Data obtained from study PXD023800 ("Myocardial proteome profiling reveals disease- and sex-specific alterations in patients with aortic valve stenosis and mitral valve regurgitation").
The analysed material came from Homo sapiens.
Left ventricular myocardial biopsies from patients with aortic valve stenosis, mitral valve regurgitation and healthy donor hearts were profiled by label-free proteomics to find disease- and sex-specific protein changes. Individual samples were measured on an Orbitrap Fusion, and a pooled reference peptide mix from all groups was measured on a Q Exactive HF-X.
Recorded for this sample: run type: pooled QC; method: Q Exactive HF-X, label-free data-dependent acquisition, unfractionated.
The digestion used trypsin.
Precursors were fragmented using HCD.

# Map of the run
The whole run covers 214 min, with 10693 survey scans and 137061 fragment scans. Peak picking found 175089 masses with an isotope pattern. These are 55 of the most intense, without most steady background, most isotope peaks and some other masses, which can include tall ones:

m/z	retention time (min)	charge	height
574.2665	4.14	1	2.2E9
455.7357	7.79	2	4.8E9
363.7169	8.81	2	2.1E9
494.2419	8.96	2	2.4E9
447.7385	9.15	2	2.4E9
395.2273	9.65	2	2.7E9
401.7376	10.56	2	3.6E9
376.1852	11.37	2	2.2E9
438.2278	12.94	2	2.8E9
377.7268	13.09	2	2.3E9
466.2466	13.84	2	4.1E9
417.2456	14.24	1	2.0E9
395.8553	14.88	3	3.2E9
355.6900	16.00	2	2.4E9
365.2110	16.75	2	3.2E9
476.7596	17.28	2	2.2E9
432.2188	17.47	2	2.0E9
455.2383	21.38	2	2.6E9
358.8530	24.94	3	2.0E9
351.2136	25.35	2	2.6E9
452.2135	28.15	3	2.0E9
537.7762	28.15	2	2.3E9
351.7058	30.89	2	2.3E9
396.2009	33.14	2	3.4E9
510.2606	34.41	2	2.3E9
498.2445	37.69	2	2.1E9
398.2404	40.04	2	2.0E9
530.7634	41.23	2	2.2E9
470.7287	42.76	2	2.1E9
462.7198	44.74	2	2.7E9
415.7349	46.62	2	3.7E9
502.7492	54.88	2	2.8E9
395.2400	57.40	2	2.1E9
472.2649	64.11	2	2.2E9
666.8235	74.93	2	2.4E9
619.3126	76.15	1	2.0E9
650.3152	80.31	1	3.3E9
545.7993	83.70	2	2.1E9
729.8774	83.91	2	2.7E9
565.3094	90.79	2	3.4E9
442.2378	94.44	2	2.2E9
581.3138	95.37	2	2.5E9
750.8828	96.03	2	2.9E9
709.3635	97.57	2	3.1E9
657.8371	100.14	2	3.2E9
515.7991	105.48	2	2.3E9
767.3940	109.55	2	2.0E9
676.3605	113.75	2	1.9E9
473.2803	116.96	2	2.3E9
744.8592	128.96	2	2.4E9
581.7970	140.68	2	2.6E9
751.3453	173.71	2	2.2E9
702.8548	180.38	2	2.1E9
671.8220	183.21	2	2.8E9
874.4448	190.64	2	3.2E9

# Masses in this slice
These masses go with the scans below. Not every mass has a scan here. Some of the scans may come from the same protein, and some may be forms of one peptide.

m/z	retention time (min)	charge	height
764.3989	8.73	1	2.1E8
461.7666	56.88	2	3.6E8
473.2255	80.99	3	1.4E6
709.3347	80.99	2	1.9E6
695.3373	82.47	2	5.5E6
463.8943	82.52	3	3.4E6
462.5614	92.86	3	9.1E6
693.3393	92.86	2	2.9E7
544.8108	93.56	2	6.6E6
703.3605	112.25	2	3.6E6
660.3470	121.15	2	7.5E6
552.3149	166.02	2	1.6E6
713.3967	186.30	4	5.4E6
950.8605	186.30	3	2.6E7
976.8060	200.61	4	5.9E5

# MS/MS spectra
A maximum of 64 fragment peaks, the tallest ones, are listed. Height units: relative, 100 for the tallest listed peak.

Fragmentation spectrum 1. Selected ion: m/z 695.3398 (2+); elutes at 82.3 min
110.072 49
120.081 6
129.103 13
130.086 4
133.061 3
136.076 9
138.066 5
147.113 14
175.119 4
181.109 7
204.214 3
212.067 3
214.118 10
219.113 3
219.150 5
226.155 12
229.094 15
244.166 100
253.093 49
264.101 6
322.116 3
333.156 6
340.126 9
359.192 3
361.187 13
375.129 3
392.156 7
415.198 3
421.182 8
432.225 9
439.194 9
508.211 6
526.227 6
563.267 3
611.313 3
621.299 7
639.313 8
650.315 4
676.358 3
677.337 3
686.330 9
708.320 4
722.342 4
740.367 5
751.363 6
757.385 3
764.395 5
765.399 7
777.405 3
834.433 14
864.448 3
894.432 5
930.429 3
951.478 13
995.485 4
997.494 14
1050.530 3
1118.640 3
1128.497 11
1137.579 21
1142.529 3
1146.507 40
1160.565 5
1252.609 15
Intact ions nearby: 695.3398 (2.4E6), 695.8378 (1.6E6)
ID: HDSVSLTW[Trp->Kynurenin]TDPK
Certainty: 90%
Other possibilities: nothing close
Source protein: Titin (TTN, Q8WZ42)
Peaks accounted for: 147.113 [y1+], 244.166 [y2+], 359.192 [y3+], 650.315 [y5+], 751.363 [y6+], 864.448 [y7+], 951.478 [y8+], 1137.579 [y10+], 1252.609 [y11+], 253.093 [b2+], 340.126 [b3+], 439.194 [b4+], 526.227 [b5+], 639.313 [b6+], 930.429 [b8+], 1146.507 [b10+], 129.103 [y1-H2O+], 130.086 [y1-NH3+], 226.155 [y2-H2O+], 322.116 [b3-H2O+], 421.182 [b4-H2O+], 508.211 [b5-H2O+], 621.299 [b6-H2O+], 722.342 [b7-H2O+], 1128.497 [b10-H2O+], 611.313 [a6+], 686.330 [precursor-H2O++], 110.072 [imm(H)]

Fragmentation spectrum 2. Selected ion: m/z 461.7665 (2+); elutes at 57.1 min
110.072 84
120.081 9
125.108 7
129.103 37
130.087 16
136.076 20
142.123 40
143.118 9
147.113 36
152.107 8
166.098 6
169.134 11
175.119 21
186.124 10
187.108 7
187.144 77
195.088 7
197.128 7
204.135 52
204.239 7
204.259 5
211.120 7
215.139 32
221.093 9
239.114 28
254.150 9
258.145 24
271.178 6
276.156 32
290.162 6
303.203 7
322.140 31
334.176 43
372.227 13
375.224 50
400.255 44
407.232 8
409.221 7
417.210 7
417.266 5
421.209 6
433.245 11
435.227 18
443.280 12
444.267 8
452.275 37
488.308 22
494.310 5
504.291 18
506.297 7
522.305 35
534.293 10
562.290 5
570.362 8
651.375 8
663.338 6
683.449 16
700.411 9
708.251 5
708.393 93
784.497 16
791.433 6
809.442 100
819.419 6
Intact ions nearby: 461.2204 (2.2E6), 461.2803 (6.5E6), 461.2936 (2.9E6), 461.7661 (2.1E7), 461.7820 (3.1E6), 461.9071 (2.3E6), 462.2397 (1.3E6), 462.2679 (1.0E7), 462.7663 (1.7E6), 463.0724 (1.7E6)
ID: LTGYIVEK
Certainty: 50%
Other possibilities: ITGYIVEK (confidence 50%)
Source protein: Titin (TTN, Q8WZ42)
Fragments explained for the first candidate: 147.113 [y1+], 276.156 [y2+], 375.224 [y3+], 488.308 [y4+], 651.375 [y5+], 708.393 [y6+], 809.442 [y7+], 215.139 [b2+], 435.227 [b4+], 129.103 [y1-H2O+], 130.087 [y1-NH3+], 258.145 [y2-H2O+], 791.433 [y7-H2O+], 197.128 [b2-H2O+], 254.150 [b3-H2O+], 417.210 [b4-H2O+], 187.144 [a2+], 407.232 [a4+], 221.093 [internal GY], 322.140 [internal TGY], 334.176 [internal GYI], 433.245 [internal GYIV], 136.076 [imm(Y)]

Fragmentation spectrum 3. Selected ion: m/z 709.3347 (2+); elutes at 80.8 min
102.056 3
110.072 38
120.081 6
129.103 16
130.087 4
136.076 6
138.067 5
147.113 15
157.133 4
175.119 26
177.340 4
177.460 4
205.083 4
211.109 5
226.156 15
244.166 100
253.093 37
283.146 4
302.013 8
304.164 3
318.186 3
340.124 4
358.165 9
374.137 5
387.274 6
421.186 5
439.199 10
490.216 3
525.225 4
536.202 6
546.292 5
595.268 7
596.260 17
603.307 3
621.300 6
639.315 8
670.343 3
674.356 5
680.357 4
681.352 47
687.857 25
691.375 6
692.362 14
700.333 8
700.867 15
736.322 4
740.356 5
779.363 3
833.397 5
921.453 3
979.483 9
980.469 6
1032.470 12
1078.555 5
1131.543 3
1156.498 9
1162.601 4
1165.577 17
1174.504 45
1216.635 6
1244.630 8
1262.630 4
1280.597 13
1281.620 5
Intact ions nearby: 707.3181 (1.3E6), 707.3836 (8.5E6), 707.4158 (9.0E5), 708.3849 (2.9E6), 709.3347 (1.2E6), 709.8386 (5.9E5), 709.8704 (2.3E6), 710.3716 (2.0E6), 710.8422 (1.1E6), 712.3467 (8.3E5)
Compared with scan 1, this peptide measures about 27.99 Da heavier. The peaks in common include that scan's b2+, b3+, b4+, b6+, y1+ and y2+. Moved by the same mass: scan 1's b10+ to 1174.504, y6+ to 779.363, y8+ to 979.483, y10+ to 1165.577, y11+ to 1280.597.
ID: HDSVSLTW[Dioxidation]TDPK
Certainty: 85%
Other possibilities: nothing close
Source protein: Titin (TTN, Q8WZ42)
Peaks accounted for: 147.113 [y1+], 244.166 [y2+], 779.363 [y6+], 979.483 [y8+], 1078.555 [y9+], 1165.577 [y10+], 1280.597 [y11+], 253.093 [b2+], 340.124 [b3+], 439.199 [b4+], 639.315 [b6+], 740.356 [b7+], 1174.504 [b10+], 129.103 [y1-H2O+], 130.087 [y1-NH3+], 226.156 [y2-H2O+], 421.186 [b4-H2O+], 621.300 [b6-H2O+], 1156.498 [b10-H2O+], 700.333 [precursor-H2O++], 536.202 [internal TW[Dioxidation]TD], 110.072 [imm(H)]

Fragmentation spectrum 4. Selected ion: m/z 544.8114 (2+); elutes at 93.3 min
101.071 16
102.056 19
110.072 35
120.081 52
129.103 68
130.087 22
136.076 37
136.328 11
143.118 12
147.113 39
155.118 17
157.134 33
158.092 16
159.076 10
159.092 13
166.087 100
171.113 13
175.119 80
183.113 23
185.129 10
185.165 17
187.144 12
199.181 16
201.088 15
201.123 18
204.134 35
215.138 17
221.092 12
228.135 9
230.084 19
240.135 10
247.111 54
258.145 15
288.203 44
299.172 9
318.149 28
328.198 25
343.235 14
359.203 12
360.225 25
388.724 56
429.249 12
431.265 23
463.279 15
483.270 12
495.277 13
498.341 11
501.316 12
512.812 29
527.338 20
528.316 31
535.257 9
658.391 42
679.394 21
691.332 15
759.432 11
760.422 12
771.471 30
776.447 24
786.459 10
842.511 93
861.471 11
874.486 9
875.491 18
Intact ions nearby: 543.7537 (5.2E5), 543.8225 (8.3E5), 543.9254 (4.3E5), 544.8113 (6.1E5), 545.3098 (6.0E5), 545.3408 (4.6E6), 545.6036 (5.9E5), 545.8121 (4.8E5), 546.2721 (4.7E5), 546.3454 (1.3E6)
ID: VM[Oxidation]AINLAGVGK
Certainty: 99%
Other possibilities: nothing close
Source protein: Titin (TTN, Q8WZ42)
Peaks accounted for: 147.113 [y1+], 204.134 [y2+], 360.225 [y4+], 431.265 [y5+], 658.391 [y7+], 771.471 [y8+], 842.511 [y9+], 495.277 [y10++], 247.111 [b2+], 318.149 [b3+], 129.103 [y1-H2O+], 130.087 [y1-NH3+], 463.279 [y10-CH4SO++], 183.113 [b2-CH4SO+], 512.812 [precursor-CH4SO++], 228.135 [internal AGV], 299.172 [internal AIN]

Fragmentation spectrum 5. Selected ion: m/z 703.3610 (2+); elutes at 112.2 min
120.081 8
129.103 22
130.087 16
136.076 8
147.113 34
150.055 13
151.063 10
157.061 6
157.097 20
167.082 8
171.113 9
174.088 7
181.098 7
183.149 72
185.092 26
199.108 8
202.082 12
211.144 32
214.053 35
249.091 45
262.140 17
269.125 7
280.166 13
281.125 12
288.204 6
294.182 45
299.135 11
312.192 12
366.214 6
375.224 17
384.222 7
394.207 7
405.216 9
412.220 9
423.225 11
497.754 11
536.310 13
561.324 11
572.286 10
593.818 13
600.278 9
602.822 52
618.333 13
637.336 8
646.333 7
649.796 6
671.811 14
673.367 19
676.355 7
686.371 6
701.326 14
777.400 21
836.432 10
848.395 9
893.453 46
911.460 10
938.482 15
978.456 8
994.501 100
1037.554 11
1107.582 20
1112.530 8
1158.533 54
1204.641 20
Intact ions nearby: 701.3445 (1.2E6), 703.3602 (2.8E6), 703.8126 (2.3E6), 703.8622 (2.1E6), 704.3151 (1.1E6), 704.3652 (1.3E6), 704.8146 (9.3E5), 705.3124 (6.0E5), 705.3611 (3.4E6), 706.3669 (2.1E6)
ID: GGSPITGYHLEFK
Certainty: 99%
Other possibilities: nothing close
Source protein: Titin (TTN, Q8WZ42)
Peaks accounted for: 147.113 [y1+], 294.182 [y2+], 423.225 [y3+], 536.310 [y4+], 673.367 [y5+], 836.432 [y6+], 893.453 [y7+], 994.501 [y8+], 497.754 [y8++], 1107.582 [y9+], 1204.641 [y10+], 602.822 [y10++], 646.333 [y11++], 202.082 [b3+], 299.135 [b4+], 412.220 [b5+], 1112.530 [b11+], 129.103 [y1-H2O+], 130.087 [y1-NH3+], 405.216 [y3-H2O+], 593.818 [y10-H2O++], 637.336 [y11-H2O++], 281.125 [b4-H2O+], 394.207 [b5-H2O+], 174.088 [a3+], 384.222 [a5+], 157.097 [internal SP-CO], 167.082 [internal SP-H2O], 183.149 [internal PI-CO], 185.092 [internal SP], 211.144 [internal PI], 312.192 [internal PIT], 120.081 [imm(F)], 136.076 [imm(Y)]

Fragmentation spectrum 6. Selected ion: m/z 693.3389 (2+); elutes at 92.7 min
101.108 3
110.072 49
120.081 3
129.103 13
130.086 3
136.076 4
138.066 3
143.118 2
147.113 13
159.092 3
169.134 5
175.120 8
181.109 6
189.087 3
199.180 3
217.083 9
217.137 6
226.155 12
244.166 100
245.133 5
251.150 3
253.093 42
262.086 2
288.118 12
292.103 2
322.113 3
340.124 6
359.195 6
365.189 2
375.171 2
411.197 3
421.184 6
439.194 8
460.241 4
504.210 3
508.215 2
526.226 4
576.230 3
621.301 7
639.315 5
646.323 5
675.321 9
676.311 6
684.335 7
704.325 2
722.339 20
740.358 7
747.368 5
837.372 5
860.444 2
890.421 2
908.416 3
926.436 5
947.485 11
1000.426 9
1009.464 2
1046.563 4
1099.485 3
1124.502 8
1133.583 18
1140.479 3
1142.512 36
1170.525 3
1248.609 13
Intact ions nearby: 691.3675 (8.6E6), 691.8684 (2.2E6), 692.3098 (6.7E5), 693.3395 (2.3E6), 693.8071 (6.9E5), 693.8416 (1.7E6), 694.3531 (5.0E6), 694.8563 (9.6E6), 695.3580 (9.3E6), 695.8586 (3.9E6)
Compared with scan 1, the neutral mass is about 4.00 Da lighter. Shared peaks include that scan's b2+, b3+, b4+, b5+, b6+, y1+, y2+ and y3+. Moved by the same mass: that scan's b8+ to 926.436, b10+ to 1142.512, y5+ to 646.323, y6+ to 747.368, y7+ to 860.444.
ID: HDSVSLTWTDPK
Certainty: 99%
Other possibilities: nothing close
Source protein: Titin (TTN, Q8WZ42)
Peaks accounted for: 147.113 [y1+], 244.166 [y2+], 359.195 [y3+], 460.241 [y4+], 646.323 [y5+], 747.368 [y6+], 860.444 [y7+], 947.485 [y8+], 1133.583 [y10+], 1248.609 [y11+], 253.093 [b2+], 340.124 [b3+], 439.194 [b4+], 526.226 [b5+], 639.315 [b6+], 740.358 [b7+], 926.436 [b8+], 1142.512 [b10+], 129.103 [y1-H2O+], 130.086 [y1-NH3+], 226.155 [y2-H2O+], 322.113 [b3-H2O+], 421.184 [b4-H2O+], 508.215 [b5-H2O+], 621.301 [b6-H2O+], 1124.502 [b10-H2O+], 411.197 [a4+], 684.335 [precursor-H2O++], 189.087 [internal TD-CO], 217.083 [internal TD], 504.210 [internal TWTD], 101.108 [imm(K)], 110.072 [imm(H)], 159.092 [imm(W)]

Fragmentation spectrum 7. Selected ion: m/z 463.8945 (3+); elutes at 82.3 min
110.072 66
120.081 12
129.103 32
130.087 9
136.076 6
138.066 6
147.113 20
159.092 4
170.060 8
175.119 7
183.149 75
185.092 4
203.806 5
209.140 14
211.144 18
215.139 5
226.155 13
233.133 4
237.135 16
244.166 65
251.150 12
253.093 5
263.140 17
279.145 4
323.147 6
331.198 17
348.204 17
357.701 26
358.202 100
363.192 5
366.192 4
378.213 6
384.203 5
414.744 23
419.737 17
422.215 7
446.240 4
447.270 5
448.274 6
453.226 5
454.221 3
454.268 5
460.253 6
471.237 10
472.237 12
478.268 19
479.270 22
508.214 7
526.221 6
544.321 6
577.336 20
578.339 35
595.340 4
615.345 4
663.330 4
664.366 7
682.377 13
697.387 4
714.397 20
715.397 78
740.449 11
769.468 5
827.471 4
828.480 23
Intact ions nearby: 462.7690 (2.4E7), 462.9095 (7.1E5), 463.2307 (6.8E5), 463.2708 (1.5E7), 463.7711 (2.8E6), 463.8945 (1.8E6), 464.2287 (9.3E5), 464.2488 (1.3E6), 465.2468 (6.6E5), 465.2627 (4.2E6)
ID: HDSVSLTW[Trp->Kynurenin]TDPK
Certainty: 30%
Other possibilities: nothing close
Source protein: Titin (TTN, Q8WZ42), if the peptide is right
Peaks accounted for: 147.113 [y1+], 244.166 [y2+], 253.093 [b2+], 526.221 [b5+], 129.103 [y1-H2O+], 130.087 [y1-NH3+], 226.155 [y2-H2O+], 508.214 [b5-H2O+], 110.072 [imm(H)], 159.092 [imm(W)]

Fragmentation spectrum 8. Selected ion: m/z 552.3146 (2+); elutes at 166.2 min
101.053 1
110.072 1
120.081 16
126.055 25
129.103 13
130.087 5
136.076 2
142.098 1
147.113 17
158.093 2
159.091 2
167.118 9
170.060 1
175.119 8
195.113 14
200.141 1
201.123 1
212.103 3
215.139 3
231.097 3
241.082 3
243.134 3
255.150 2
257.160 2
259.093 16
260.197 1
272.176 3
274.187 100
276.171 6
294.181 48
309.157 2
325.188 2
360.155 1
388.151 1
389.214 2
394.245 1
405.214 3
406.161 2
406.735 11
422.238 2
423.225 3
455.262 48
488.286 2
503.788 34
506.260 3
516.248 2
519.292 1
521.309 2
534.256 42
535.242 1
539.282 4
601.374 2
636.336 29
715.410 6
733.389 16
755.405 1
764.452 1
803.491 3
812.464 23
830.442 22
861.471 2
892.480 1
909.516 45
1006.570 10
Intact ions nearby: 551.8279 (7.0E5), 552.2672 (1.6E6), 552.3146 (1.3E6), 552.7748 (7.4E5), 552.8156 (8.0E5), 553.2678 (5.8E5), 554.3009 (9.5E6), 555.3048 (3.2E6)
ID: PPPPNIVDVR
Certainty: 99%
Other possibilities: nothing close
Source protein: Titin (TTN, Q8WZ42)
Peaks accounted for: 175.119 [y1+], 274.187 [y2+], 488.286 [y4+], 601.374 [y5+], 812.464 [y7+], 406.735 [y7++], 909.516 [y8+], 455.262 [y8++], 1006.570 [y9+], 503.788 [y9++], 195.113 [b2+], 715.410 [b7+], 830.442 [b8+], 158.093 [y1-NH3+], 257.160 [y2-NH3+], 167.118 [a2+], 212.103 [internal PN], 309.157 [internal PPN], 325.188 [internal PNI], 422.238 [internal PPNI], 519.292 [internal PPPNI], 521.309 [internal PPNIV], 539.282 [internal PNIVD], 636.336 [internal PPNIVD]

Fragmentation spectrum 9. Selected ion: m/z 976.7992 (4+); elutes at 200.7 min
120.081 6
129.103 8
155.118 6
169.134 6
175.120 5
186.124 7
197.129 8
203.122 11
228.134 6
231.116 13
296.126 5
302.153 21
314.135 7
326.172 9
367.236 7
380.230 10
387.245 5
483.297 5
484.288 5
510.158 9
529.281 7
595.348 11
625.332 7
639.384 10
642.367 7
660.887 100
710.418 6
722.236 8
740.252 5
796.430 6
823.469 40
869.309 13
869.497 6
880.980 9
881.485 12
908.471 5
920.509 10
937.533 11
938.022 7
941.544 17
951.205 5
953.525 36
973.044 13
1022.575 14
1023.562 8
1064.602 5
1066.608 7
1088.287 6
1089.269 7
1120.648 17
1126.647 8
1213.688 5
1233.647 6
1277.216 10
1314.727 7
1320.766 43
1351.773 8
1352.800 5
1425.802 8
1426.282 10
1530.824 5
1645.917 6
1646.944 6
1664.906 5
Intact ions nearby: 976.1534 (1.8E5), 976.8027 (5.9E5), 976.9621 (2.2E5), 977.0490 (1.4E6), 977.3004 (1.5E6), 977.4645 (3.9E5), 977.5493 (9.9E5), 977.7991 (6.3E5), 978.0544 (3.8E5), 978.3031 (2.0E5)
ID: VMAINLAGVGKPSLPSEPVVALDPIDPPGKPEVINITR
Certainty: 99%
Other possibilities: nothing close
Source protein: Titin (TTN, Q8WZ42)
Peaks accounted for: 175.120 [y1+], 941.544 [y8+], 1126.647 [y10+], 1320.766 [y12+], 660.887 [y12++], 1645.917 [y15+], 823.469 [y15++], 880.980 [y16++], 937.533 [y17++], 973.044 [y18++], 1022.575 [y19++], 1120.648 [y21++], 1277.216 [y24++], 1425.802 [y27++], 1064.602 [y31+++], 1088.287 [y32+++], 231.116 [b2+], 302.153 [b3+], 529.281 [b5+], 642.367 [b6+], 869.497 [b9+], 1351.773 [b14+], 1664.906 [b17+], 881.485 [b18++], 1530.824 [b31++], 186.124 [y3-H2O++], 625.332 [b6-NH3+], 203.122 [a2+], 169.134 [internal PV-CO], 197.129 [internal PV], 228.134 [internal IN], 296.126 [internal PSE-H2O], 314.135 [internal PSE], 326.172 [internal EPV], 367.236 [internal PVVA], 380.230 [internal PPGK], 595.348 [internal PVVALD]

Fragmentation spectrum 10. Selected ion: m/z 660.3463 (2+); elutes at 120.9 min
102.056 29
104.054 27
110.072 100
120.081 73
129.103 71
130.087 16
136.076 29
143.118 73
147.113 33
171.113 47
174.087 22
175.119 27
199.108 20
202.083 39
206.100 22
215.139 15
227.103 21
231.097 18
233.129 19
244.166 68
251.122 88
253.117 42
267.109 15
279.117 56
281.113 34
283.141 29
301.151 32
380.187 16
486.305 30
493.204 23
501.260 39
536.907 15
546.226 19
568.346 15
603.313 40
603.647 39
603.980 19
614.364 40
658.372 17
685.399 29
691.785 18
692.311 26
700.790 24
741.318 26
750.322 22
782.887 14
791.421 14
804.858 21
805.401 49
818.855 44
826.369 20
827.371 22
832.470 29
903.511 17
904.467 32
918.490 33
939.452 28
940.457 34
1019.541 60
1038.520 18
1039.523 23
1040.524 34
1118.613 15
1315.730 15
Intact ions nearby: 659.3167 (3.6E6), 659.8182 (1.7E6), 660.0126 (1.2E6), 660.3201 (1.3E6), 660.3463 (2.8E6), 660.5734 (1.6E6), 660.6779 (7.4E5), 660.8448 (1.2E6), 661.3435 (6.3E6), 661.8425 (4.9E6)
ID: NSVTLIW[Dioxidation]TEPK
Certainty: 85%
Other possibilities: nothing close
Source protein: Titin (TTN, Q8WZ42)
Peaks accounted for: 147.113 [y1+], 244.166 [y2+], 918.490 [y7+], 1019.541 [y8+], 1118.613 [y9+], 202.083 [b2+], 301.151 [b3+], 129.103 [y1-H2O+], 130.087 [y1-NH3+], 283.141 [b3-H2O+], 174.087 [a2+], 102.056 [imm(E)]

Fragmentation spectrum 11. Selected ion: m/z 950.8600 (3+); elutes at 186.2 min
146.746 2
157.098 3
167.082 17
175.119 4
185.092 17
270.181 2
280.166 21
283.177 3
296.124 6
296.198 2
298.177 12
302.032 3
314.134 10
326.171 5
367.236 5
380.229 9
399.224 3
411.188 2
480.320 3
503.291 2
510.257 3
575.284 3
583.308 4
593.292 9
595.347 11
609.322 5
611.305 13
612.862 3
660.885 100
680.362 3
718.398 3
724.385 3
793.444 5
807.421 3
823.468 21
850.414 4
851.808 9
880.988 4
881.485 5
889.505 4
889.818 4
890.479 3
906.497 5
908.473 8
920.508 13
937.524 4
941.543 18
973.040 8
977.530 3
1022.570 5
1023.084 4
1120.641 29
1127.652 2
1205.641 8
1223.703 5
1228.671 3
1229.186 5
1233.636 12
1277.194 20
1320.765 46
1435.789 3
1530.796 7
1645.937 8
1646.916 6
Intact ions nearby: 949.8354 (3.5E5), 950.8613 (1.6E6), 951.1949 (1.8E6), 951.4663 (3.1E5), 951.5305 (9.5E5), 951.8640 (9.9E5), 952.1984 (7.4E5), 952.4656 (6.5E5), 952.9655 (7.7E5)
Against scan 9, the neutral mass is about 1053.61 Da lighter. Recurring here: scan 9's y15+, y15++, y16++, y17++, y18++, y19++, y21++ and y24++. Moved by the same mass: scan 9's b17+ to 611.305 (b6+ here).
ID: PSLPSEPVVALDPIDPPGKPEVINITR
Certainty: 99%
Other possibilities: nothing close
Source protein: Titin (TTN, Q8WZ42)
Peaks accounted for: 175.119 [y1+], 503.291 [y4+], 941.543 [y8+], 1223.703 [y11+], 1320.765 [y12+], 660.885 [y12++], 1435.789 [y13+], 718.398 [y13++], 1645.937 [y15+], 823.468 [y15++], 880.988 [y16++], 937.524 [y17++], 973.040 [y18++], 1022.570 [y19++], 1120.641 [y21++], 1228.671 [y23++], 1277.194 [y24++], 851.808 [y24+++], 185.092 [b2+], 298.177 [b3+], 611.305 [b6+], 807.421 [b8+], 906.497 [b9+], 977.530 [b10+], 1205.641 [b12+], 1530.796 [b15+], 167.082 [b2-H2O+], 280.166 [b3-H2O+], 593.292 [b6-H2O+], 157.098 [a2+], 270.181 [a3+], 583.308 [a6+], 283.177 [internal PGK], 296.124 [internal PSE-H2O], 296.198 [internal PVV], 314.134 [internal PSE], 326.171 [internal EPV], 367.236 [internal PVVA], 380.229 [internal PPGK], 399.224 [internal VALD], 411.188 [internal PSEP], 480.320 [internal PVVAL], 510.257 [internal PSEPV], 595.347 [internal PVVALD], 609.322 [internal PSEPVV], 881.485 [y16++ isotope]

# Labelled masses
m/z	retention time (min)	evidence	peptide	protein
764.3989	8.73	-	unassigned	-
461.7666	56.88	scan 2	LTGYIVEK (I or L uncertain)	TTN
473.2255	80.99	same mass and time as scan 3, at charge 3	HDSVSLTW[Dioxidation]TDPK	TTN
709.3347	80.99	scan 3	HDSVSLTW[Dioxidation]TDPK	TTN
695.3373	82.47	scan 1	HDSVSLTW[Trp->Kynurenin]TDPK	TTN
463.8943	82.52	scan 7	HDSVSLTW[Trp->Kynurenin]TDPK (only a guess)	TTN, if the peptide is right
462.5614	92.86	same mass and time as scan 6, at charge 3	HDSVSLTWTDPK	TTN
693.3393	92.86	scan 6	HDSVSLTWTDPK	TTN
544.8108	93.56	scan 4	VM[Oxidation]AINLAGVGK	TTN
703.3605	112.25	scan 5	GGSPITGYHLEFK	TTN
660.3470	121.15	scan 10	NSVTLIW[Dioxidation]TEPK	TTN
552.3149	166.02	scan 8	PPPPNIVDVR	TTN
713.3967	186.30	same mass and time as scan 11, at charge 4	PSLPSEPVVALDPIDPPGKPEVINITR	TTN
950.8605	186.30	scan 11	PSLPSEPVVALDPIDPPGKPEVINITR	TTN
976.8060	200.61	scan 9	VMAINLAGVGKPSLPSEPVVALDPIDPPGKPEVINITR	TTN

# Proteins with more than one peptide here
- Scans 1, 2, 3, 4, 5, 6, 8, 9, 10 and 11: 8 peptides of Titin (TTN, Q8WZ42). These scans cover residues 21106-21127, 21130-21142, 21177-21225 and 21232-21239 of its 34350 residues. Scan 7 may belong here too.